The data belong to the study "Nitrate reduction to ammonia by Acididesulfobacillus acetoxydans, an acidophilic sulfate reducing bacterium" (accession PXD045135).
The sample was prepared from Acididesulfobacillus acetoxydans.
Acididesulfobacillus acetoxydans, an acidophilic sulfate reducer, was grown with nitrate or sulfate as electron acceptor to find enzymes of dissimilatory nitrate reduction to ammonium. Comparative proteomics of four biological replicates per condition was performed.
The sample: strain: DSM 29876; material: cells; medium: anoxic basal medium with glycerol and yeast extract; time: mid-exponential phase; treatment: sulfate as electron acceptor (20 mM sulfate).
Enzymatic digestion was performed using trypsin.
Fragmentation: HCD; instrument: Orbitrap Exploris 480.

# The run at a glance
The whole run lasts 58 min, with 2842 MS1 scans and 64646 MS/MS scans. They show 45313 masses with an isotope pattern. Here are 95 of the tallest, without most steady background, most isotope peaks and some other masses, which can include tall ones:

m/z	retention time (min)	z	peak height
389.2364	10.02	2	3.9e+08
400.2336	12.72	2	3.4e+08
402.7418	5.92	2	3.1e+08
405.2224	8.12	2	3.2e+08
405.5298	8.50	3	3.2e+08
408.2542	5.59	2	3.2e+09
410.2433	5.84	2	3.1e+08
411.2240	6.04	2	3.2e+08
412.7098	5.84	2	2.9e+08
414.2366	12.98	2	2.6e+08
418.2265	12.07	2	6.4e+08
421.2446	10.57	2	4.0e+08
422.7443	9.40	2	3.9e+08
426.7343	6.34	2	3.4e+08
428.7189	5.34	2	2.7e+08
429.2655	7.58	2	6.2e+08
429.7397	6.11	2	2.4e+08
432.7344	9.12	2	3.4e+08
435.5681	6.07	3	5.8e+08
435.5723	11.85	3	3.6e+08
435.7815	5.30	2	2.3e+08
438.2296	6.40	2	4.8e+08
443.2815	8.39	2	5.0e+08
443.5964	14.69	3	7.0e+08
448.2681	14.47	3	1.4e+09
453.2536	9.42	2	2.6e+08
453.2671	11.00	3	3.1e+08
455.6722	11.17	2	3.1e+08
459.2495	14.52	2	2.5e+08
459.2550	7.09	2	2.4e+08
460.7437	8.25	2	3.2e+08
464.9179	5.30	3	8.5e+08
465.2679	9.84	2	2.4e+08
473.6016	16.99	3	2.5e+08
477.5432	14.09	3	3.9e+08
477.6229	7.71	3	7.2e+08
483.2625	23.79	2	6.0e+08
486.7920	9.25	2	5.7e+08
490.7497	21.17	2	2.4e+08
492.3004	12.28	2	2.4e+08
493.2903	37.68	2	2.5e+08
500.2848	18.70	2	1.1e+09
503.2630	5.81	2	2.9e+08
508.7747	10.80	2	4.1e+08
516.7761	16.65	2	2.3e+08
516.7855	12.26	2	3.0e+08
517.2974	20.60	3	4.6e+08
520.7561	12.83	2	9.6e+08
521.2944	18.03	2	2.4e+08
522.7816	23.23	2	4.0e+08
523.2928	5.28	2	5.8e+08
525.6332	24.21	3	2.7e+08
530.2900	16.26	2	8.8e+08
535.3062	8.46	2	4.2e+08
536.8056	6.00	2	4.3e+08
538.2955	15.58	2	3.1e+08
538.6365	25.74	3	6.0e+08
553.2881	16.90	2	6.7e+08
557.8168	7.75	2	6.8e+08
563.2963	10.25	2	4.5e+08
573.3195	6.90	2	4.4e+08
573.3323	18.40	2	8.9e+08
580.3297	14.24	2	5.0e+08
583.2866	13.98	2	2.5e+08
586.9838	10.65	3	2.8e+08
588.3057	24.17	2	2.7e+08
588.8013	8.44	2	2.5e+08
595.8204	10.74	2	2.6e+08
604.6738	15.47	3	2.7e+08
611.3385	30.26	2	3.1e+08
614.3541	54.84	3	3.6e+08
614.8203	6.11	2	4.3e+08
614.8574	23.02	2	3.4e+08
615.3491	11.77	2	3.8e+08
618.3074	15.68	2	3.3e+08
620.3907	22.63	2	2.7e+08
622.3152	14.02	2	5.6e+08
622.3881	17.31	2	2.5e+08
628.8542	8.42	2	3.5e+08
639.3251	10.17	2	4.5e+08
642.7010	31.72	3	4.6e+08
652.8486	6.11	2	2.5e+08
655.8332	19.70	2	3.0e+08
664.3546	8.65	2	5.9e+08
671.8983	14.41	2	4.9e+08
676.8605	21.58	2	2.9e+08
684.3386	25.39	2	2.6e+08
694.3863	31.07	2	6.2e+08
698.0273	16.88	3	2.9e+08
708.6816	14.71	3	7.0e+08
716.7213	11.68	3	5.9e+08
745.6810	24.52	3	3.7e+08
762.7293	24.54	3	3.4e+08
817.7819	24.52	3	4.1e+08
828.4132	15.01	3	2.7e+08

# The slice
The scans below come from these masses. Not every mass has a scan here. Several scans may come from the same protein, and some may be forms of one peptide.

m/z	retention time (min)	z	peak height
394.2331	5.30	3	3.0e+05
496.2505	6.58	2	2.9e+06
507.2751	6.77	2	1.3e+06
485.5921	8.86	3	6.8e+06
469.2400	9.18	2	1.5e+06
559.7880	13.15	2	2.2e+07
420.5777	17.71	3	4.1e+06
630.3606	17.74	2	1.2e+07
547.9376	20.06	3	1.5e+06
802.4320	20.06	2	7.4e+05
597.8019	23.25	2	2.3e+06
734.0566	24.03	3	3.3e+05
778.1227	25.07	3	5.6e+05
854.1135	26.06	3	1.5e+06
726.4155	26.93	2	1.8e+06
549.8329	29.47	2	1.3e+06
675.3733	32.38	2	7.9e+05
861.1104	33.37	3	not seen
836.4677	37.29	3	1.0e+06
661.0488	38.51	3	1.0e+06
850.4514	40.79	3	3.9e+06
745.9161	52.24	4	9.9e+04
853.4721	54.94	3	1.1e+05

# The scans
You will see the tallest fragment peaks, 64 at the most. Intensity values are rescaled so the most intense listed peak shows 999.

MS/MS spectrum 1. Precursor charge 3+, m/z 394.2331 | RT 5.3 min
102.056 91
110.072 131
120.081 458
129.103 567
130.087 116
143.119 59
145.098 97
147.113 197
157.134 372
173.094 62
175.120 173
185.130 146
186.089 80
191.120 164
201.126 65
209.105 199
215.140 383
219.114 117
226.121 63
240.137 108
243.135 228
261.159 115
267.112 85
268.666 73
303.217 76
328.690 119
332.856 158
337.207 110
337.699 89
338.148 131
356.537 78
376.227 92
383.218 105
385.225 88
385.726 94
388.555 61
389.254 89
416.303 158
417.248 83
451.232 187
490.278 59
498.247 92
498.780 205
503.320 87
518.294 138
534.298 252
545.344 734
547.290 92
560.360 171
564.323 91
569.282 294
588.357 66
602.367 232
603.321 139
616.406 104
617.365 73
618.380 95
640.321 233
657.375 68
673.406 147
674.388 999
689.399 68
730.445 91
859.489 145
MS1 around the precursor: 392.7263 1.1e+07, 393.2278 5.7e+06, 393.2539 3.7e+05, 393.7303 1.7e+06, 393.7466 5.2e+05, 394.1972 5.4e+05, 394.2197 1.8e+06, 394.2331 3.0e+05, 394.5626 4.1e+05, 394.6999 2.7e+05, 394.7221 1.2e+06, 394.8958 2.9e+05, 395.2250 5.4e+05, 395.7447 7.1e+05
Call: IAHEIVEKNK
Match probability: 0.90
Fragment annotation:
102.056 91 immonium E
110.072 131 immonium H
120.081 458 unassigned
129.103 567 y1-18
130.087 116 y1-17
143.119 59 unassigned
145.098 97 unassigned
147.113 197 y1
157.134 372 a2
173.094 62 unassigned
175.120 173 unassigned
185.130 146 b2
186.089 80 unassigned
191.120 164 unassigned
201.126 65 unassigned
209.105 199 unassigned
215.140 383 unassigned
219.114 117 unassigned
226.121 63 b4^2+
240.137 108 unassigned
243.135 228 unassigned
261.159 115 y2
267.112 85 unassigned
268.666 73 unassigned
303.217 76 unassigned
328.690 119 unassigned
332.856 158 y8^3+
337.207 110 unassigned
337.699 89 unassigned
338.148 131 internal-AHE
356.537 78 y9^3+
376.227 92 unassigned
383.218 105 unassigned
385.225 88 unassigned
385.726 94 unassigned
388.555 61 precursor-17^3+
389.254 89 y3
416.303 158 unassigned
417.248 83 unassigned
451.232 187 b4
490.278 59 unassigned
498.247 92 unassigned
498.780 205 y8^2+
503.320 87 unassigned
518.294 138 y4
534.298 252 y9^2+
545.344 734 unassigned
547.290 92 unassigned
560.360 171 unassigned
564.323 91 b5
569.282 294 unassigned
588.357 66 unassigned
602.367 232 unassigned
603.321 139 unassigned
616.406 104 unassigned
617.365 73 y5
618.380 95 unassigned
640.321 233 unassigned
657.375 68 unassigned
673.406 147 unassigned
674.388 999 unassigned
689.399 68 unassigned
730.445 91 y6
859.489 145 y7

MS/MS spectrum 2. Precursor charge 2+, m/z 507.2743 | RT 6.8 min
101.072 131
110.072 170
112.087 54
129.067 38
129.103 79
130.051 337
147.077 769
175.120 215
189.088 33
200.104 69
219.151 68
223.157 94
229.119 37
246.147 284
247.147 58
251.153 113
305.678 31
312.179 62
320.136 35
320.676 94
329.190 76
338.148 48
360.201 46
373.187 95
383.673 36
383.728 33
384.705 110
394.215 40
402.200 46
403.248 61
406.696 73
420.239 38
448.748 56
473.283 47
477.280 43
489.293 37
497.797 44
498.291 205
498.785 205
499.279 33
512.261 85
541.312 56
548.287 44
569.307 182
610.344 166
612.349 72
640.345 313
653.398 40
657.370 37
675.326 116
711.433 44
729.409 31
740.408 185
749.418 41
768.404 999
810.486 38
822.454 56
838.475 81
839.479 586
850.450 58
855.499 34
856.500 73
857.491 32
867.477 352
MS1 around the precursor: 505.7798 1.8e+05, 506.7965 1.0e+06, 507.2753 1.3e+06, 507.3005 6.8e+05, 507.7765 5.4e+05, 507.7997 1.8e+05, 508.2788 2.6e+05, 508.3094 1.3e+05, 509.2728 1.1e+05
Call: SERPVAQVQ
Match probability: 0.98
Fragment annotation:
101.072 131 immonium Q
110.072 170 unassigned
112.087 54 immonium R-17
129.067 38 y1-18
129.103 79 unassigned
130.051 337 y1-17
147.077 769 y1
175.120 215 unassigned
189.088 33 a2
200.104 69 internal-AQ
219.151 68 unassigned
223.157 94 unassigned
229.119 37 y2-17
246.147 284 y2
247.147 58 unassigned
251.153 113 unassigned
305.678 31 unassigned
312.179 62 unassigned
320.136 35 unassigned
320.676 94 b6^2+
329.190 76 unassigned
338.148 48 unassigned
360.201 46 unassigned
373.187 95 b3
383.673 36 unassigned
383.728 33 unassigned
384.705 110 b7^2+
394.215 40 unassigned
402.200 46 unassigned
403.248 61 unassigned
406.696 73 unassigned
420.239 38 unassigned
448.748 56 unassigned
473.283 47 unassigned
477.280 43 unassigned
489.293 37 unassigned
497.797 44 unassigned
498.291 205 unassigned
498.785 205 unassigned
499.279 33 unassigned
512.261 85 unassigned
541.312 56 a5
548.287 44 unassigned
569.307 182 b5
610.344 166 unassigned
612.349 72 a6
640.345 313 b6
653.398 40 unassigned
657.370 37 unassigned
675.326 116 unassigned
711.433 44 unassigned
729.409 31 unassigned
740.408 185 a7
749.418 41 unassigned
768.404 999 b7
810.486 38 unassigned
822.454 56 unassigned
838.475 81 unassigned
839.479 586 a8
850.450 58 b8-17
855.499 34 unassigned
856.500 73 unassigned
857.491 32 unassigned
867.477 352 b8

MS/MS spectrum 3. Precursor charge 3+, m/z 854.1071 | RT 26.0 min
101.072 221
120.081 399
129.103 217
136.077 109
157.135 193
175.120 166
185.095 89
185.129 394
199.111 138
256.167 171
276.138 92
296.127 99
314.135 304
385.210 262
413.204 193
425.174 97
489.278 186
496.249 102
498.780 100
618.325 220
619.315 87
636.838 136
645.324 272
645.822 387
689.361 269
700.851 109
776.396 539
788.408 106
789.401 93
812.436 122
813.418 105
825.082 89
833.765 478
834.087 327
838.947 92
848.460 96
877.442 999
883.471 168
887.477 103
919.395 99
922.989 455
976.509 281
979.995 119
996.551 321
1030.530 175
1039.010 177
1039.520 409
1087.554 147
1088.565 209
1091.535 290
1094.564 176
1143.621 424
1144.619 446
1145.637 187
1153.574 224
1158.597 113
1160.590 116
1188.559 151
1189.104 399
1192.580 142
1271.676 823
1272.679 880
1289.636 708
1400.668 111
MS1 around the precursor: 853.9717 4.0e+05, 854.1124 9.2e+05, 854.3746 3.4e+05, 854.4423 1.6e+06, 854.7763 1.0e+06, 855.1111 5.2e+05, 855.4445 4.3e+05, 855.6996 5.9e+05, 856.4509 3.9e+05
Call: LAAEVGDRALFQPTDVTSAESVQR
Match probability: 0.99
Fragment annotation:
101.072 221 immonium Q
120.081 399 immonium F
129.103 217 unassigned
136.077 109 unassigned
157.135 193 a2
175.120 166 y1
185.095 89 unassigned
185.129 394 b2
199.111 138 internal-PT
256.167 171 b3
276.138 92 internal-FQ
296.127 99 internal-PTD-18
314.135 304 internal-PTD
385.210 262 b4
413.204 193 internal-PTDV
425.174 97 unassigned
489.278 186 y4
496.249 102 unassigned
498.780 100 b10^2+
618.325 220 y5
619.315 87 unassigned
636.838 136 unassigned
645.324 272 y12^2+
645.822 387 y12^2+ isotope
689.361 269 y6
700.851 109 unassigned
776.396 539 y7
788.408 106 unassigned
789.401 93 unassigned
812.436 122 b8
813.418 105 unassigned
825.082 89 unassigned
833.765 478 unassigned
834.087 327 unassigned
838.947 92 unassigned
848.460 96 unassigned
877.442 999 y8
883.471 168 b9
887.477 103 unassigned
919.395 99 unassigned
922.989 455 unassigned
976.509 281 y9
979.995 119 unassigned
996.551 321 b10
1030.530 175 unassigned
1039.010 177 y19^2+
1039.520 409 y19^2+ isotope
1087.554 147 unassigned
1088.565 209 y20^2+
1091.535 290 y10
1094.564 176 unassigned
1143.621 424 b11
1144.619 446 b11 isotope
1145.637 187 unassigned
1153.574 224 unassigned
1158.597 113 unassigned
1160.590 116 unassigned
1188.559 151 unassigned
1189.104 399 unassigned
1192.580 142 y11
1271.676 823 b12
1272.679 880 b12 isotope
1289.636 708 y12
1400.668 111 y13-17

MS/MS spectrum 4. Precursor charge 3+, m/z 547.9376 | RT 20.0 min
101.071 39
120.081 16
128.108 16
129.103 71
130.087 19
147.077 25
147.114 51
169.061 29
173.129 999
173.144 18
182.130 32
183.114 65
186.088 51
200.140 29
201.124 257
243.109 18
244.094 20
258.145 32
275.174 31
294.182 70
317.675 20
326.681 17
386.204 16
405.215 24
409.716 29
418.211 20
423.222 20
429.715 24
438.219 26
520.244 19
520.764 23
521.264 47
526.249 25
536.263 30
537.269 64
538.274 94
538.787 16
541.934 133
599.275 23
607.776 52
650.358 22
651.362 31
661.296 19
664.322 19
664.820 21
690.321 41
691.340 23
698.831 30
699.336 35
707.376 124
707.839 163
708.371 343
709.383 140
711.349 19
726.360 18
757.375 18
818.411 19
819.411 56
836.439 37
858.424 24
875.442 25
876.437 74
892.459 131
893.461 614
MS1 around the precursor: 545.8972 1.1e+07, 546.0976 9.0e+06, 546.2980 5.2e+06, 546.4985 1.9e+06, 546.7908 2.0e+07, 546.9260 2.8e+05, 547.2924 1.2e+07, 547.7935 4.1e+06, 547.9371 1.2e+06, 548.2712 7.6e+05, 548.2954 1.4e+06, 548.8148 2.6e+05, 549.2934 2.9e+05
Call: QVSIYSERPVAQVQ, carrying a calcium ion in place of two protons (+37.947 Da) at an undetermined site
Match probability: 0.40
Fragment annotation:
101.071 39 a1
120.081 16 unassigned
128.108 16 unassigned
129.103 71 unassigned
130.087 19 unassigned
147.077 25 y1
147.114 51 unassigned
169.061 29 unassigned
173.129 999 unassigned
173.144 18 unassigned
182.130 32 unassigned
183.114 65 unassigned
186.088 51 unassigned
200.140 29 a2
201.124 257 unassigned
243.109 18 unassigned
244.094 20 unassigned
258.145 32 unassigned
275.174 31 unassigned
294.182 70 unassigned
317.675 20 unassigned
326.681 17 unassigned
386.204 16 unassigned
405.215 24 unassigned
409.716 29 unassigned
418.211 20 unassigned
423.222 20 unassigned
429.715 24 unassigned
438.219 26 unassigned
520.244 19 unassigned
520.764 23 unassigned
521.264 47 unassigned
526.249 25 y9^2+
536.263 30 unassigned
537.269 64 unassigned
538.274 94 unassigned
538.787 16 unassigned
541.934 133 precursor-18^3+
599.275 23 unassigned
607.776 52 y10^2+
650.358 22 unassigned
651.362 31 unassigned
661.296 19 unassigned
664.322 19 y11^2+
664.820 21 y11^2+ isotope
690.321 41 b12-17^2+
691.340 23 unassigned
698.831 30 b12^2+
699.336 35 b12^2+ isotope
707.376 124 unassigned
707.839 163 y12^2+
708.371 343 unassigned
709.383 140 unassigned
711.349 19 unassigned
726.360 18 unassigned
757.375 18 y13^2+
818.411 19 unassigned
819.411 56 unassigned
836.439 37 unassigned
858.424 24 unassigned
875.442 25 unassigned
876.437 74 unassigned
892.459 131 unassigned
893.461 614 unassigned

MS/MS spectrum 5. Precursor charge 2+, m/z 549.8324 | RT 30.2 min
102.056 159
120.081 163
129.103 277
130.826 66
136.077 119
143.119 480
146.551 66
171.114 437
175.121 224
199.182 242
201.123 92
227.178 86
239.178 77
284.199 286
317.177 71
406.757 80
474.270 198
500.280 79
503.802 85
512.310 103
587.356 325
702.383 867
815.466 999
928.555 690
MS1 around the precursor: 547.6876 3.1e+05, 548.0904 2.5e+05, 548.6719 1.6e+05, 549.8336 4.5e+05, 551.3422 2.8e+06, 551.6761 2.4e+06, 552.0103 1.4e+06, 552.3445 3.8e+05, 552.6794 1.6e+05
Call: AVILDLAVER
Match probability: 0.99
Fragment annotation:
102.056 159 immonium E
120.081 163 unassigned
129.103 277 unassigned
130.826 66 unassigned
136.077 119 unassigned
143.119 480 a2
146.551 66 unassigned
171.114 437 b2
175.121 224 y1
199.182 242 internal-IL-28
201.123 92 unassigned
227.178 86 internal-IL
239.178 77 unassigned
284.199 286 b3
317.177 71 unassigned
406.757 80 unassigned
474.270 198 y4
500.280 79 unassigned
503.802 85 unassigned
512.310 103 b5
587.356 325 y5
702.383 867 y6
815.466 999 y7
928.555 690 y8

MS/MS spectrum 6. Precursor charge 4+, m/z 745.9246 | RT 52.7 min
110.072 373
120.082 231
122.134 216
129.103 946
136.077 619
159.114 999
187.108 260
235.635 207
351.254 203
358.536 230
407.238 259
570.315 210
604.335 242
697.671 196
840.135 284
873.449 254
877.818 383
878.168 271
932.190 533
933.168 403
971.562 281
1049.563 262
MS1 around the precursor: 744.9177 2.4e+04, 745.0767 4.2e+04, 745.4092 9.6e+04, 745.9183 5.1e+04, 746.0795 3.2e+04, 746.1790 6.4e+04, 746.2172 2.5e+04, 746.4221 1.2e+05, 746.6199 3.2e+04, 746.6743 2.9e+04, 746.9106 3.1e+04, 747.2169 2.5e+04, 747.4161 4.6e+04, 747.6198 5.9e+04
Call: no reliable match

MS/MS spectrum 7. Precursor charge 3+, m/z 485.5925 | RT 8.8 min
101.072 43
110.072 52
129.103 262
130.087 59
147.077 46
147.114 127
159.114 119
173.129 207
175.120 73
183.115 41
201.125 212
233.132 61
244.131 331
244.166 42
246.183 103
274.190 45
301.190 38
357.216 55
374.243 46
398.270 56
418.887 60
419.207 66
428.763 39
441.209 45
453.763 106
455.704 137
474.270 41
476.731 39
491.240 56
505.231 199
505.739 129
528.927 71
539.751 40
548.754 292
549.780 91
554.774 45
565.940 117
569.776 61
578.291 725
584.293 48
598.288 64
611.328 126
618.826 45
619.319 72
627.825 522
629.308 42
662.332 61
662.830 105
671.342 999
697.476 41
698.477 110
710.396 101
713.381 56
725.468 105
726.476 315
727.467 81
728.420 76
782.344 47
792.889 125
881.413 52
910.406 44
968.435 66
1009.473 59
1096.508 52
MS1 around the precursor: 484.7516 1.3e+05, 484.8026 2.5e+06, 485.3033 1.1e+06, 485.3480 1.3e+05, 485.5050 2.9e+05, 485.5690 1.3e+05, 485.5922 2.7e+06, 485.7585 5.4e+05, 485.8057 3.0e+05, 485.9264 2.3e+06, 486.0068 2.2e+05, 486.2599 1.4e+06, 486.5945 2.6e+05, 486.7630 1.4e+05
Call: ISVGGGRDHAMQVK
Match probability: 0.99
Fragment annotation:
101.072 43 immonium Q
110.072 52 immonium H
129.103 262 y1-18
130.087 59 y1-17
147.077 46 unassigned
147.114 127 y1
159.114 119 unassigned
173.129 207 a2
175.120 73 unassigned
183.115 41 b2-18
201.125 212 b2
233.132 61 unassigned
244.131 331 internal-SVG
244.166 42 unassigned
246.183 103 y2
274.190 45 unassigned
301.190 38 unassigned
357.216 55 b4
374.243 46 y3
398.270 56 unassigned
418.887 60 y12^3+
419.207 66 unassigned
428.763 39 unassigned
441.209 45 unassigned
453.763 106 unassigned
455.704 137 unassigned
474.270 41 unassigned
476.731 39 unassigned
491.240 56 unassigned
505.231 199 unassigned
505.739 129 unassigned
528.927 71 unassigned
539.751 40 unassigned
548.754 292 unassigned
549.780 91 y10^2+
554.774 45 unassigned
565.940 117 unassigned
569.776 61 y11-17^2+
578.291 725 y11^2+
584.293 48 unassigned
598.288 64 unassigned
611.328 126 unassigned
618.826 45 y12-18^2+
619.319 72 y12-17^2+
627.825 522 y12^2+
629.308 42 unassigned
662.332 61 y13-18^2+
662.830 105 y13-17^2+
671.342 999 y13^2+
697.476 41 unassigned
698.477 110 unassigned
710.396 101 unassigned
713.381 56 y6
725.468 105 unassigned
726.476 315 unassigned
727.467 81 unassigned
728.420 76 unassigned
782.344 47 unassigned
792.889 125 unassigned
881.413 52 unassigned
910.406 44 unassigned
968.435 66 unassigned
1009.473 59 unassigned
1096.508 52 unassigned

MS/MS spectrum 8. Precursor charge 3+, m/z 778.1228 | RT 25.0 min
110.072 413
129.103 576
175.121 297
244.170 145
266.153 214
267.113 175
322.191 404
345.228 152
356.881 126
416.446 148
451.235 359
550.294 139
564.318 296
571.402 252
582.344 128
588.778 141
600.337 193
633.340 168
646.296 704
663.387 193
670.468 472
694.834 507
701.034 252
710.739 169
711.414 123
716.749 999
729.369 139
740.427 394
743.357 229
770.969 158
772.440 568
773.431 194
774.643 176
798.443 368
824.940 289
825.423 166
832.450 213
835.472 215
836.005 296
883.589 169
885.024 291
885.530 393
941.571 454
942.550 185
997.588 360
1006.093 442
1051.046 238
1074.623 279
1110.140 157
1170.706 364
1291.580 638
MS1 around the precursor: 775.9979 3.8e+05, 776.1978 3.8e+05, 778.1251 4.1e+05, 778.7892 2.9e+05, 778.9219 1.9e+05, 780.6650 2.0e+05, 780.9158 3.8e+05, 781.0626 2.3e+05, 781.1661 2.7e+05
Against scan 1, this peptide measures about 1151.67 Da heavier. The peaks in common include that scan's b4 and b5. Shifted by that mass, divided by the ion's charge: that scan's y8^2+ to 1074.623 (y19^2+ here), y8^3+ to 716.749 (y19^3+ here), y9^2+ to 1110.140 (y20^2+ here), y9^3+ to 740.427 (y20^3+ here).
Call: IAHEIVEKNKGTENVVLIGIR
Match probability: 0.99
Fragment annotation:
110.072 413 immonium H
129.103 576 unassigned
175.121 297 y1
244.170 145 unassigned
266.153 214 unassigned
267.113 175 unassigned
322.191 404 b3
345.228 152 y3
356.881 126 unassigned
416.446 148 unassigned
451.235 359 b4
550.294 139 unassigned
564.318 296 b5
571.402 252 y5
582.344 128 unassigned
588.778 141 unassigned
600.337 193 unassigned
633.340 168 unassigned
646.296 704 unassigned
663.387 193 b6
670.468 472 y6
694.834 507 unassigned
701.034 252 unassigned
710.739 169 unassigned
711.414 123 unassigned
716.749 999 y19^3+
729.369 139 unassigned
740.427 394 y20^3+
743.357 229 unassigned
770.969 158 y14^2+
772.440 568 unassigned
773.431 194 unassigned
774.643 176 unassigned
798.443 368 unassigned
824.940 289 unassigned
825.423 166 unassigned
832.450 213 unassigned
835.472 215 unassigned
836.005 296 unassigned
883.589 169 y8
885.024 291 y16^2+
885.530 393 y16^2+ isotope
941.571 454 y17^2+
942.550 185 unassigned
997.588 360 y18-17^2+
1006.093 442 y18^2+
1051.046 238 unassigned
1074.623 279 y19^2+
1110.140 157 y20^2+
1170.706 364 y11
1291.580 638 unassigned

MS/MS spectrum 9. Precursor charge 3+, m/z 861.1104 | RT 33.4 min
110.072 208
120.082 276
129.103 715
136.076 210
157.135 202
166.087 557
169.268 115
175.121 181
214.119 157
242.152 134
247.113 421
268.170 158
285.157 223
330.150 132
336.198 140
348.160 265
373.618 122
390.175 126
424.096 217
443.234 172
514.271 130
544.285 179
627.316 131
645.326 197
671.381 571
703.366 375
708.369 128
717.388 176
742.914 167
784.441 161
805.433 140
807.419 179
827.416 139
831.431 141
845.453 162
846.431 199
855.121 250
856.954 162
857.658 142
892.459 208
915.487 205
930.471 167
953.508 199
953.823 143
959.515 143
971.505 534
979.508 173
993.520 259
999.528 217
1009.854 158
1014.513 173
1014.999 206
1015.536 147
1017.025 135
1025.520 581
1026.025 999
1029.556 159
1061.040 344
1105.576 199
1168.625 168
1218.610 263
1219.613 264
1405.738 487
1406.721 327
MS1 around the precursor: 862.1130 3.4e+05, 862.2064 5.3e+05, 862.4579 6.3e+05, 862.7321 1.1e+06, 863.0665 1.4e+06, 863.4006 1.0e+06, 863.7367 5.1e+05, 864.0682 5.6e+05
Call: VM[+15.9949]TIAPGLFETPM[+15.9949]FETLPEAARK
Match probability: 0.90
Fragment annotation:
110.072 208 unassigned
120.082 276 immonium F
129.103 715 y1-18
136.076 210 unassigned
157.135 202 unassigned
166.087 557 unassigned
169.268 115 unassigned
175.121 181 unassigned
214.119 157 unassigned
242.152 134 unassigned
247.113 421 b2
268.170 158 unassigned
285.157 223 unassigned
330.150 132 b3-18
336.198 140 y6^2+
348.160 265 b3
373.618 122 unassigned
390.175 126 unassigned
424.096 217 unassigned
443.234 172 b4-18
514.271 130 b5-18
544.285 179 unassigned
627.316 131 unassigned
645.326 197 internal-PGLFET
671.381 571 y6
703.366 375 y12^2+
708.369 128 unassigned
717.388 176 unassigned
742.914 167 unassigned
784.441 161 unassigned
805.433 140 unassigned
807.419 179 unassigned
827.416 139 unassigned
831.431 141 unassigned
845.453 162 unassigned
846.431 199 unassigned
855.121 250 precursor-18^3+
856.954 162 unassigned
857.658 142 unassigned
892.459 208 unassigned
915.487 205 unassigned
930.471 167 unassigned
953.508 199 unassigned
953.823 143 unassigned
959.515 143 unassigned
971.505 534 unassigned
979.508 173 unassigned
993.520 259 y18-64^2+
999.528 217 unassigned
1009.854 158 unassigned
1014.513 173 unassigned
1014.999 206 unassigned
1015.536 147 unassigned
1017.025 135 y18-17^2+
1025.520 581 y18^2+
1026.025 999 y18^2+ isotope
1029.556 159 unassigned
1061.040 344 y19^2+
1105.576 199 unassigned
1168.625 168 unassigned
1218.610 263 unassigned
1219.613 264 unassigned
1405.738 487 y12
1406.721 327 unassigned

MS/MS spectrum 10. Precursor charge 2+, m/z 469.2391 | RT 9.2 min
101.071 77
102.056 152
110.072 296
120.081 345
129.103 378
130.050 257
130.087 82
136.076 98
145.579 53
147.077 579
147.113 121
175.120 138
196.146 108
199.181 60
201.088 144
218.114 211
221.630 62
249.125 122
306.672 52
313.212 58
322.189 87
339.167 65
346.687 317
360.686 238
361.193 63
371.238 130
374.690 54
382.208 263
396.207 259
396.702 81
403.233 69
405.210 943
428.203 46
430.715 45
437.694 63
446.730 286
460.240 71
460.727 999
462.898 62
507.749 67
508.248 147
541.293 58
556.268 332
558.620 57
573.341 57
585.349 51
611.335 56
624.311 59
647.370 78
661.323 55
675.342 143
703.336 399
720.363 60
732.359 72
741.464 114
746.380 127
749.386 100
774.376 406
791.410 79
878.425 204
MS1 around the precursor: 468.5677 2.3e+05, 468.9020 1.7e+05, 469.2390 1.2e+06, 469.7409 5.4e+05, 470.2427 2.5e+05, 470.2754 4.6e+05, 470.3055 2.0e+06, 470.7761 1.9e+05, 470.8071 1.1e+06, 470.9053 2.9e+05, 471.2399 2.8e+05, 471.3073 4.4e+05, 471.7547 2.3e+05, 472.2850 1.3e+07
Call: none found

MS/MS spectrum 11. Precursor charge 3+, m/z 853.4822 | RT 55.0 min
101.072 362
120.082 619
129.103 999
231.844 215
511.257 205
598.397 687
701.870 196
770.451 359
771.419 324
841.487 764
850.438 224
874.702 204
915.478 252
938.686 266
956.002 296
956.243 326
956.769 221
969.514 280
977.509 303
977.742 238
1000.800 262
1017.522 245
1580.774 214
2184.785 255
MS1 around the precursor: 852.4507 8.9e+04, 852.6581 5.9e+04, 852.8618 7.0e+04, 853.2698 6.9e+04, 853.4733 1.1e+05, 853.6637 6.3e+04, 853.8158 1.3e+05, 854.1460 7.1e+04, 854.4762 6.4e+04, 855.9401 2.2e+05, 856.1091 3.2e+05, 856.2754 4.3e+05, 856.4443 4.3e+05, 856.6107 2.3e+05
Call: unknown

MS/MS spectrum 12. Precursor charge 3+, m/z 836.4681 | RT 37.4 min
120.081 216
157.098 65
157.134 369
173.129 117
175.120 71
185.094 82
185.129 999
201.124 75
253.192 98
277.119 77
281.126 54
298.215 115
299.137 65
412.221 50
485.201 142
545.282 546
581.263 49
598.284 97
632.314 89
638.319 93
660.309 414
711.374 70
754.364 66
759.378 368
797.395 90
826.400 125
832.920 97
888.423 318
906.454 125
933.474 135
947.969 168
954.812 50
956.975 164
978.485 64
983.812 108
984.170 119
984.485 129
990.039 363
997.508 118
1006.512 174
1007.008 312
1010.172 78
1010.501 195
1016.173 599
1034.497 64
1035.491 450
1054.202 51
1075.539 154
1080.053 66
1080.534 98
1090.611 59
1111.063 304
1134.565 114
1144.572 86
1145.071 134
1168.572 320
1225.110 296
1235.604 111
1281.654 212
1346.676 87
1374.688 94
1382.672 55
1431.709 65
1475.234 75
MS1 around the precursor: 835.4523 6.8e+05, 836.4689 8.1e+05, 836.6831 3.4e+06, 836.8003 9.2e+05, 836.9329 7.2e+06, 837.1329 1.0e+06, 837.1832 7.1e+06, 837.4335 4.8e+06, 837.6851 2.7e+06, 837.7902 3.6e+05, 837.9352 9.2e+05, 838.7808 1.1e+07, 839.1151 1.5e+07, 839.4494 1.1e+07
Call: SLGATVPFPSRLGYPEEYALLVK
Match probability: 0.60
Fragment annotation:
120.081 216 immonium F
157.098 65 unassigned
157.134 369 unassigned
173.129 117 a2
175.120 71 unassigned
185.094 82 unassigned
185.129 999 unassigned
201.124 75 b2
253.192 98 unassigned
277.119 77 unassigned
281.126 54 unassigned
298.215 115 unassigned
299.137 65 unassigned
412.221 50 b5-18
485.201 142 unassigned
545.282 546 unassigned
581.263 49 unassigned
598.284 97 unassigned
632.314 89 unassigned
638.319 93 unassigned
660.309 414 unassigned
711.374 70 unassigned
754.364 66 unassigned
759.378 368 unassigned
797.395 90 unassigned
826.400 125 unassigned
832.920 97 unassigned
888.423 318 unassigned
906.454 125 unassigned
933.474 135 unassigned
947.969 168 unassigned
954.812 50 unassigned
956.975 164 unassigned
978.485 64 unassigned
983.812 108 unassigned
984.170 119 unassigned
984.485 129 unassigned
990.039 363 y17^2+
997.508 118 unassigned
1006.512 174 unassigned
1007.008 312 unassigned
1010.172 78 unassigned
1010.501 195 unassigned
1016.173 599 unassigned
1034.497 64 unassigned
1035.491 450 unassigned
1054.202 51 unassigned
1075.539 154 unassigned
1080.053 66 unassigned
1080.534 98 unassigned
1090.611 59 unassigned
1111.063 304 unassigned
1134.565 114 unassigned
1144.572 86 unassigned
1145.071 134 unassigned
1168.572 320 unassigned
1225.110 296 unassigned
1235.604 111 unassigned
1281.654 212 y11
1346.676 87 unassigned
1374.688 94 unassigned
1382.672 55 unassigned
1431.709 65 unassigned
1475.234 75 unassigned
Probably mixed in: IAIPSNGELLDAHFGRAQAFTVFEVDGNQAR (4+), giving 175.120 y1, 185.129 b2, 298.215 b3, 545.282 y5, 660.309 y6, 759.378 y7, 888.423 y8, 1035.491 y9, 1235.604 y11, 1382.672 y12

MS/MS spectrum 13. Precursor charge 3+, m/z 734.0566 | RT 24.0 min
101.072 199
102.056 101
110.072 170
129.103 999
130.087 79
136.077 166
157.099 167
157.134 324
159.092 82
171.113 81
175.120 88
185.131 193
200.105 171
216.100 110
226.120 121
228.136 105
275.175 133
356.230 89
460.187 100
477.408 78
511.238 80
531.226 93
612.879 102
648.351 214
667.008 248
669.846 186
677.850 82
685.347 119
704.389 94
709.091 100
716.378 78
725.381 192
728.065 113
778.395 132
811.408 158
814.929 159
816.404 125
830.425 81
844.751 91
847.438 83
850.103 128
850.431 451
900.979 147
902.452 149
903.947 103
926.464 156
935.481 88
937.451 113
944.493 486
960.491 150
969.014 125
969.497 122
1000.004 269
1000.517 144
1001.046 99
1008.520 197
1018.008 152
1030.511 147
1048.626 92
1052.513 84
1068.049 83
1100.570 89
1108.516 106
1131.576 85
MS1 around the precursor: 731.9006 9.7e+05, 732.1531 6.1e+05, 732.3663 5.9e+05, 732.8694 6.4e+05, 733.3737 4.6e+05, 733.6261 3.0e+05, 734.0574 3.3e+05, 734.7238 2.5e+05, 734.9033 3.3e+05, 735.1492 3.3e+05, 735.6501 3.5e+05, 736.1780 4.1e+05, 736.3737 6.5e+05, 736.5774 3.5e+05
Call: ALQSTAGIFKEKDYPGFATR
Match probability: 0.90
Fragment annotation:
101.072 199 immonium Q
102.056 101 immonium E
110.072 170 unassigned
129.103 999 unassigned
130.087 79 unassigned
136.077 166 immonium Y
157.099 167 unassigned
157.134 324 a2
159.092 82 unassigned
171.113 81 unassigned
175.120 88 y1
185.131 193 b2
200.105 171 unassigned
216.100 110 unassigned
226.120 121 unassigned
228.136 105 unassigned
275.175 133 unassigned
356.230 89 unassigned
460.187 100 unassigned
477.408 78 unassigned
511.238 80 unassigned
531.226 93 unassigned
612.879 102 unassigned
648.351 214 y6
667.008 248 unassigned
669.846 186 unassigned
677.850 82 unassigned
685.347 119 unassigned
704.389 94 unassigned
709.091 100 unassigned
716.378 78 unassigned
725.381 192 b8-17
728.065 113 precursor-18^3+
778.395 132 unassigned
811.408 158 y7
814.929 159 y14^2+
816.404 125 unassigned
830.425 81 unassigned
844.751 91 unassigned
847.438 83 unassigned
850.103 128 unassigned
850.431 451 unassigned
900.979 147 y16^2+
902.452 149 unassigned
903.947 103 unassigned
926.464 156 unassigned
935.481 88 y17-18^2+
937.451 113 unassigned
944.493 486 y17^2+
960.491 150 unassigned
969.014 125 unassigned
969.497 122 unassigned
1000.004 269 y18-17^2+
1000.517 144 unassigned
1001.046 99 unassigned
1008.520 197 y18^2+
1018.008 152 unassigned
1030.511 147 unassigned
1048.626 92 unassigned
1052.513 84 unassigned
1068.049 83 unassigned
1100.570 89 unassigned
1108.516 106 unassigned
1131.576 85 unassigned

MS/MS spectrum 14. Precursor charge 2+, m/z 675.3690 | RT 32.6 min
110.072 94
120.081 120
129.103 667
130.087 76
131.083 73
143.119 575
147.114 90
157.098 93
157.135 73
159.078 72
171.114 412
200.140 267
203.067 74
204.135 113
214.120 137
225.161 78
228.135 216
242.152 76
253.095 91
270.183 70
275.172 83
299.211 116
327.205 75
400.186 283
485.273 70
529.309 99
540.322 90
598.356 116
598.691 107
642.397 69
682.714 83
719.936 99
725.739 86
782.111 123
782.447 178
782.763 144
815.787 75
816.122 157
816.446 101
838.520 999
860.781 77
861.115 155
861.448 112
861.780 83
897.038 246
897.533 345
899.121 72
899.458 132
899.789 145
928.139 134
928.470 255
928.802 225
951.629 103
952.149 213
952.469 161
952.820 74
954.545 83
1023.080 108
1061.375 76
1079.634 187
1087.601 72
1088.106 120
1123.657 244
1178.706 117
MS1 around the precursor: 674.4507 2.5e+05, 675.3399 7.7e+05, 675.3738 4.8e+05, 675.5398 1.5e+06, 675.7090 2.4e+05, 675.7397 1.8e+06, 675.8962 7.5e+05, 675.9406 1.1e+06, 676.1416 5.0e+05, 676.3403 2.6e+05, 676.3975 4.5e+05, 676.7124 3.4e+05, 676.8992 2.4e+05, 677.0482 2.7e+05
Call: no confident match

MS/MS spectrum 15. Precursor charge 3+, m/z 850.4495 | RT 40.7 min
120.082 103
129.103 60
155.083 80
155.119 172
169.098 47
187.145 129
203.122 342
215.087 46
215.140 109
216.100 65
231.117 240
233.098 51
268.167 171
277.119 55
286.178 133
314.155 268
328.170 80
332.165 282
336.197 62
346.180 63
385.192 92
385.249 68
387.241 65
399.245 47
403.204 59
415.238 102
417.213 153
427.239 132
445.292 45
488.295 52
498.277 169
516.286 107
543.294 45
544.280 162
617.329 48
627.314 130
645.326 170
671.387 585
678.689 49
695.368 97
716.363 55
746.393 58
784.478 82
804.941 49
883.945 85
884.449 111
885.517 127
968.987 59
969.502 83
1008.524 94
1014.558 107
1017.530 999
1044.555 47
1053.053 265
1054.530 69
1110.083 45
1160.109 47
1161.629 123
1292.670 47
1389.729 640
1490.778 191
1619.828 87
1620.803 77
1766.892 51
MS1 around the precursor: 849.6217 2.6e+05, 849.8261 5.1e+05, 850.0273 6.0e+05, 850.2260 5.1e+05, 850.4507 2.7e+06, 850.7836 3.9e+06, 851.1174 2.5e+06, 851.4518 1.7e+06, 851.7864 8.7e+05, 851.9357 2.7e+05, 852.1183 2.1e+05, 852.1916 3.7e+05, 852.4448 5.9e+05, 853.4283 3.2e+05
Call: VMTIAPGLFETPMFETLPEAARK
Match probability: 0.99
Fragment annotation:
120.082 103 immonium F
129.103 60 y1-18
155.083 80 internal-PG
155.119 172 unassigned
169.098 47 internal-AP
187.145 129 internal-TI-28
203.122 342 a2
215.087 46 internal-MT-18
215.140 109 internal-TI
216.100 65 unassigned
231.117 240 b2
233.098 51 internal-MT
268.167 171 internal-PGL
277.119 55 internal-FE
286.178 133 internal-TIA
314.155 268 b3-18
328.170 80 internal-MTI-18
332.165 282 b3
336.197 62 y6^2+
346.180 63 internal-MTI
385.192 92 unassigned
385.249 68 unassigned
387.241 65 unassigned
399.245 47 unassigned
403.204 59 unassigned
415.238 102 internal-PGLF
417.213 153 unassigned
427.239 132 b4-18
445.292 45 y4
488.295 52 a5
498.277 169 b5-18
516.286 107 b5
543.294 45 unassigned
544.280 162 internal-PGLFE
617.329 48 unassigned
627.314 130 unassigned
645.326 170 internal-PGLFET
671.387 585 y6
678.689 49 unassigned
695.368 97 y12^2+
716.363 55 unassigned
746.393 58 unassigned
784.478 82 y7
804.941 49 unassigned
883.945 85 y15^2+
884.449 111 y15^2+ isotope
885.517 127 y8
968.987 59 y17^2+
969.502 83 unassigned
1008.524 94 y18-18^2+
1014.558 107 y9
1017.530 999 y18^2+
1044.555 47 unassigned
1053.053 265 y19^2+
1054.530 69 unassigned
1110.083 45 unassigned
1160.109 47 y21^2+
1161.629 123 y10
1292.670 47 y11
1389.729 640 y12
1490.778 191 y13
1619.828 87 y14
1620.803 77 unassigned
1766.892 51 y15

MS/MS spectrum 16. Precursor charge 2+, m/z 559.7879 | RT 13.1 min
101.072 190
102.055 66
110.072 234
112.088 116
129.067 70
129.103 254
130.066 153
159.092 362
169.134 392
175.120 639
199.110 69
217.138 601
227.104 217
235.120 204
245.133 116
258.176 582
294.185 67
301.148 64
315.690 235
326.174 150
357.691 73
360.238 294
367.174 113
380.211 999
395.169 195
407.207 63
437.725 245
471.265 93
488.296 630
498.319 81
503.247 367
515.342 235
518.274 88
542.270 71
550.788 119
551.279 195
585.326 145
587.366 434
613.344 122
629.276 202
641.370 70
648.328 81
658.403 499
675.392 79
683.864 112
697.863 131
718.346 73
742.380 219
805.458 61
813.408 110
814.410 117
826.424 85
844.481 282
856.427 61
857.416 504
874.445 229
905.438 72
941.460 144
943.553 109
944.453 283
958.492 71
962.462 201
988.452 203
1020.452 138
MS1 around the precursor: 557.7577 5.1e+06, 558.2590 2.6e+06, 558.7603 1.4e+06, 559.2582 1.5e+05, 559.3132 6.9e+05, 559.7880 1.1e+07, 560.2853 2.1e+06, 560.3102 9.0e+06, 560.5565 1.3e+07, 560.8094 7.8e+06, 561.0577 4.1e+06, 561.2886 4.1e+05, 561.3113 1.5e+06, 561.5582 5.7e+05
Call: LMDEDALRR
Match probability: 0.99
Fragment annotation:
101.072 190 unassigned
102.055 66 immonium E
110.072 234 unassigned
112.088 116 immonium R-17
129.067 70 unassigned
129.103 254 unassigned
130.066 153 unassigned
159.092 362 unassigned
169.134 392 unassigned
175.120 639 y1
199.110 69 unassigned
217.138 601 a2
227.104 217 unassigned
235.120 204 unassigned
245.133 116 b2
258.176 582 y4^2+
294.185 67 unassigned
301.148 64 unassigned
315.690 235 y5^2+
326.174 150 unassigned
357.691 73 unassigned
360.238 294 unassigned
367.174 113 unassigned
380.211 999 y6^2+
395.169 195 unassigned
407.207 63 unassigned
437.725 245 y7^2+
471.265 93 unassigned
488.296 630 unassigned
498.319 81 y4-17
503.247 367 y8^2+
515.342 235 y4
518.274 88 unassigned
542.270 71 unassigned
550.788 119 precursor-18^2+
551.279 195 precursor-17^2+
585.326 145 unassigned
587.366 434 unassigned
613.344 122 y5-17
629.276 202 unassigned
641.370 70 unassigned
648.328 81 unassigned
658.403 499 unassigned
675.392 79 unassigned
683.864 112 unassigned
697.863 131 unassigned
718.346 73 unassigned
742.380 219 unassigned
805.458 61 unassigned
813.408 110 unassigned
814.410 117 unassigned
826.424 85 unassigned
844.481 282 unassigned
856.427 61 y7-18
857.416 504 y7-17
874.445 229 y7
905.438 72 unassigned
941.460 144 unassigned
943.553 109 unassigned
944.453 283 b8
958.492 71 unassigned
962.462 201 unassigned
988.452 203 y8-17
1020.452 138 unassigned
Probably mixed in: GAEHPHLAQKPEVWAVQGKR (4+), giving 129.067 b2, 360.238 y3, 395.169 b4, 488.296 y4, 587.366 y5, 658.403 y6, 813.408 b8, 844.481 y7, 941.460 b9, 943.553 y8

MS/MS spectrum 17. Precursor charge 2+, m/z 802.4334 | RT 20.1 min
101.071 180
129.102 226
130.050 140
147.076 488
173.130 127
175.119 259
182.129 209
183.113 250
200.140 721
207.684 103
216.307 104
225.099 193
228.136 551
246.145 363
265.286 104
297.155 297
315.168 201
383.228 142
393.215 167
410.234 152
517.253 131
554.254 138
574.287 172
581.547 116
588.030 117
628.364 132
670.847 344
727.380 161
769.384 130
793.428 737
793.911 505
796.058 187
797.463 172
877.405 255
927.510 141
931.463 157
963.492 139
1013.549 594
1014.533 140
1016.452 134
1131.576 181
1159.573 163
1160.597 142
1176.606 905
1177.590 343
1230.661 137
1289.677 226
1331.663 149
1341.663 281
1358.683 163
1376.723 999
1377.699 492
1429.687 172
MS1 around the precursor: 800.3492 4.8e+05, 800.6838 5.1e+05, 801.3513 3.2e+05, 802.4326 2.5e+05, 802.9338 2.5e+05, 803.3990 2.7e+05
Relative to scan 2, the neutral mass is about 590.32 Da heavier. Recurring here: scan 2's y1 and y2. Moved by the same mass: that scan's b3 to 963.492 (b8 here), b6 to 1230.661 (b11 here).
Call: QVSIYSERPVAQVQ
Match probability: 0.98
Fragment annotation:
101.071 180 a1
129.102 226 unassigned
130.050 140 y1-17
147.076 488 y1
173.130 127 unassigned
175.119 259 unassigned
182.129 209 unassigned
183.113 250 unassigned
200.140 721 a2
207.684 103 unassigned
216.307 104 unassigned
225.099 193 unassigned
228.136 551 b2
246.145 363 y2
265.286 104 unassigned
297.155 297 b3-18
315.168 201 b3
383.228 142 unassigned
393.215 167 unassigned
410.234 152 b4-18
517.253 131 unassigned
554.254 138 unassigned
574.287 172 b5-17
581.547 116 unassigned
588.030 117 unassigned
628.364 132 unassigned
670.847 344 b12-18^2+
727.380 161 unassigned
769.384 130 unassigned
793.428 737 precursor-18^2+
793.911 505 precursor-17^2+
796.058 187 unassigned
797.463 172 y7
877.405 255 unassigned
927.510 141 unassigned
931.463 157 unassigned
963.492 139 b8
1013.549 594 y9
1014.533 140 unassigned
1016.452 134 unassigned
1131.576 181 unassigned
1159.573 163 y10-17
1160.597 142 unassigned
1176.606 905 y10
1177.590 343 unassigned
1230.661 137 b11
1289.677 226 y11
1331.663 149 unassigned
1341.663 281 b12-17
1358.683 163 b12
1376.723 999 y12
1377.699 492 unassigned
1429.687 172 unassigned

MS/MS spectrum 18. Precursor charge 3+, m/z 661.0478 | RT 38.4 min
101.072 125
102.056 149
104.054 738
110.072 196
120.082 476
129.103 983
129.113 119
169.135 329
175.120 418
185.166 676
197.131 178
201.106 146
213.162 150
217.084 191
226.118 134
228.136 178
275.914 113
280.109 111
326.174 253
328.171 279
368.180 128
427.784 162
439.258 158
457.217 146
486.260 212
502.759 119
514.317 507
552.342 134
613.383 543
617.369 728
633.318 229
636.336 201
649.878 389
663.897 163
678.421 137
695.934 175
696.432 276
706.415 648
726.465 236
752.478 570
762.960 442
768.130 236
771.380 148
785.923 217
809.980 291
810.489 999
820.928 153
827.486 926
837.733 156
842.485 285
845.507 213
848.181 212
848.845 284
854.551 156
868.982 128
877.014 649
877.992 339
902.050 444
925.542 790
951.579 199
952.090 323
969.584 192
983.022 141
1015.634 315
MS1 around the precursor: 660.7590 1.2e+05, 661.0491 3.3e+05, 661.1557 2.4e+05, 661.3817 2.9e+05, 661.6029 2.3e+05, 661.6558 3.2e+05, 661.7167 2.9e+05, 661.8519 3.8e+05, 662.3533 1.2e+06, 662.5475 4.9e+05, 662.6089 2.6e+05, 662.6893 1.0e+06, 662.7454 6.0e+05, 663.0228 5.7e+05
Call: MPVELLSELDKLVGPGKR
Match probability: 0.99
Fragment annotation:
101.072 125 unassigned
102.056 149 immonium E
104.054 738 immonium M
110.072 196 unassigned
120.082 476 unassigned
129.103 983 unassigned
129.113 119 immonium R
169.135 329 unassigned
175.120 418 y1
185.166 676 unassigned
197.131 178 unassigned
201.106 146 a2
213.162 150 unassigned
217.084 191 unassigned
226.118 134 unassigned
228.136 178 unassigned
275.914 113 unassigned
280.109 111 unassigned
326.174 253 internal-PVE
328.171 279 b3
368.180 128 unassigned
427.784 162 y8^2+
439.258 158 internal-PVEL
457.217 146 b4
486.260 212 internal-ELDK
502.759 119 unassigned
514.317 507 y5
552.342 134 internal-PVELL
613.383 543 y6
617.369 728 y17^3+
633.318 229 unassigned
636.336 201 unassigned
649.878 389 y12^2+
663.897 163 unassigned
678.421 137 unassigned
695.934 175 unassigned
696.432 276 unassigned
706.415 648 y13^2+
726.465 236 y7
752.478 570 unassigned
762.960 442 y14^2+
768.130 236 unassigned
771.380 148 unassigned
785.923 217 unassigned
809.980 291 unassigned
810.489 999 unassigned
820.928 153 unassigned
827.486 926 y15^2+
837.733 156 unassigned
842.485 285 unassigned
845.507 213 unassigned
848.181 212 unassigned
848.845 284 unassigned
854.551 156 y8
868.982 128 unassigned
877.014 649 y16^2+
877.992 339 unassigned
902.050 444 unassigned
925.542 790 y17^2+
951.579 199 y9-18
952.090 323 unassigned
969.584 192 y9
983.022 141 unassigned
1015.634 315 unassigned

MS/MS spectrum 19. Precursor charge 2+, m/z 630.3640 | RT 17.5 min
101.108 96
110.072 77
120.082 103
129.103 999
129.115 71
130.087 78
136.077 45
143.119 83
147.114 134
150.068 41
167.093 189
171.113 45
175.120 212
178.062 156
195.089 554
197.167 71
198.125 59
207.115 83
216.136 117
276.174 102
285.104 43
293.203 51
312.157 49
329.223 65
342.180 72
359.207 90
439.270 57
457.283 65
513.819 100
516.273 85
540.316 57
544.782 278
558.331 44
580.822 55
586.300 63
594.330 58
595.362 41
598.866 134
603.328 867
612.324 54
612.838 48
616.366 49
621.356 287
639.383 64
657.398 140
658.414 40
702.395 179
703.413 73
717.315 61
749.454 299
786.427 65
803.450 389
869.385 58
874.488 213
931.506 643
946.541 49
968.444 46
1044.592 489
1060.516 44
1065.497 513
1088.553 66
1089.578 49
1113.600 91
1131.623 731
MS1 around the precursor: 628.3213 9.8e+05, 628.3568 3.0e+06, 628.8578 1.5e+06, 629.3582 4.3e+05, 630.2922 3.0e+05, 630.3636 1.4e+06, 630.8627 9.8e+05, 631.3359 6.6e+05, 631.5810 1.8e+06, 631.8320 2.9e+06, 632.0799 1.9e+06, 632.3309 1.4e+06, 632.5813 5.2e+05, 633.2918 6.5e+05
Call: KSLGATVPFPSR
Match probability: 0.99
Fragment annotation:
101.108 96 a1
110.072 77 unassigned
120.082 103 immonium F
129.103 999 unassigned
129.115 71 immonium R
130.087 78 unassigned
136.077 45 unassigned
143.119 83 internal-LG-28
147.114 134 unassigned
150.068 41 unassigned
167.093 189 unassigned
171.113 45 internal-LG
175.120 212 y1
178.062 156 unassigned
195.089 554 unassigned
197.167 71 unassigned
198.125 59 b2-18
207.115 83 unassigned
216.136 117 b2
276.174 102 unassigned
285.104 43 unassigned
293.203 51 unassigned
312.157 49 unassigned
329.223 65 b3
342.180 72 y3-17
359.207 90 y3
439.270 57 b5-18
457.283 65 b5
513.819 100 unassigned
516.273 85 unassigned
540.316 57 b6-18
544.782 278 unassigned
558.331 44 b6
580.822 55 unassigned
586.300 63 y5-17
594.330 58 unassigned
595.362 41 unassigned
598.866 134 unassigned
603.328 867 y5
612.324 54 unassigned
612.838 48 unassigned
616.366 49 unassigned
621.356 287 precursor-18^2+
639.383 64 b7-18
657.398 140 b7
658.414 40 unassigned
702.395 179 y6
703.413 73 unassigned
717.315 61 unassigned
749.454 299 unassigned
786.427 65 y7-17
803.450 389 y7
869.385 58 unassigned
874.488 213 y8
931.506 643 y9
946.541 49 unassigned
968.444 46 unassigned
1044.592 489 y10
1060.516 44 unassigned
1065.497 513 unassigned
1088.553 66 unassigned
1089.578 49 unassigned
1113.600 91 y11-18
1131.623 731 y11

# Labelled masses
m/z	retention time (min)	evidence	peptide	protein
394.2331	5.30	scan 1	IAHEIVEKNK	pyrR
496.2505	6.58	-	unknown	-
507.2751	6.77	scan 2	SERPVAQVQ	rpmA
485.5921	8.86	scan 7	ISVGGGRDHAMQVK	Uncharacterized protein (A0A8S0WI72)
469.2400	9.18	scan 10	unknown	-
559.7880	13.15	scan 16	LMDEDALRR	pyrR
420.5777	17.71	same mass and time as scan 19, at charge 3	KSLGATVPFPSR	3-hydroxyacyl-CoA dehydrogenase type-2 (A0A8S0WY48)
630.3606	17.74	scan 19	KSLGATVPFPSR	3-hydroxyacyl-CoA dehydrogenase type-2 (A0A8S0WY48)
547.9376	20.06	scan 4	QVSIYSERPVAQVQ plus a calcium ion in place of two protons (+37.947 Da), site not determined (only a guess)	rpmA, if the peptide is right
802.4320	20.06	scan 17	QVSIYSERPVAQVQ	rpmA
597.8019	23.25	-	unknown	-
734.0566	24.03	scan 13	ALQSTAGIFKEKDYPGFATR	Uncharacterized protein (A0A8S0WYI1)
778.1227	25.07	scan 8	IAHEIVEKNKGTENVVLIGIR	pyrR
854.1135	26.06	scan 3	LAAEVGDRALFQPTDVTSAESVQR	3-hydroxyacyl-CoA dehydrogenase type-2 (A0A8S0WY48)
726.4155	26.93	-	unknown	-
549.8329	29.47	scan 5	AVILDLAVER	3-hydroxyacyl-CoA dehydrogenase type-2 (A0A8S0WY48)
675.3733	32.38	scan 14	unknown	-
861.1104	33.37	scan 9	VM[+15.9949]TIAPGLFETPM[+15.9949]FETLPEAARK	3-hydroxyacyl-CoA dehydrogenase type-2 (A0A8S0WY48)
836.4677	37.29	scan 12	SLGATVPFPSRLGYPEEYALLVK (uncertain)	3-hydroxyacyl-CoA dehydrogenase type-2 (A0A8S0WY48), if the peptide is right
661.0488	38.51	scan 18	MPVELLSELDKLVGPGKR	Uncharacterized protein (A0A8S0WYI1)
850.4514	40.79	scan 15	VMTIAPGLFETPMFETLPEAARK	3-hydroxyacyl-CoA dehydrogenase type-2 (A0A8S0WY48)
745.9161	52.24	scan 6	unknown	-
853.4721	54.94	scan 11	unknown	-

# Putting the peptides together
- Scans 1, 8 and 16: 3 peptides of Bifunctional protein PyrR (pyrR, A0A8S0X6W9). These scans cover residues 9-17 and 22-42 of its 184 residues.
- Scans 2 and 17: 2 peptides of Large ribosomal subunit protein bL27 (rpmA, A0A8S0WDP5). These scans cover residues 86-99 of its 99 residues. Scan 4 may belong here too.
- Scans 3, 5, 9, 15 and 19: 4 peptides of 3-hydroxyacyl-CoA dehydrogenase type-2 (DEACI_1945, A0A8S0WY48). These scans cover residues 32-41, 45-68 and 186-219 of its 255 residues. Scan 12 may belong here too.
- Scans 13 and 18: 2 peptides of Uncharacterized protein (DEACI_1442, A0A8S0WYI1). These scans cover residues 11-28 and 48-67 of its 91 residues.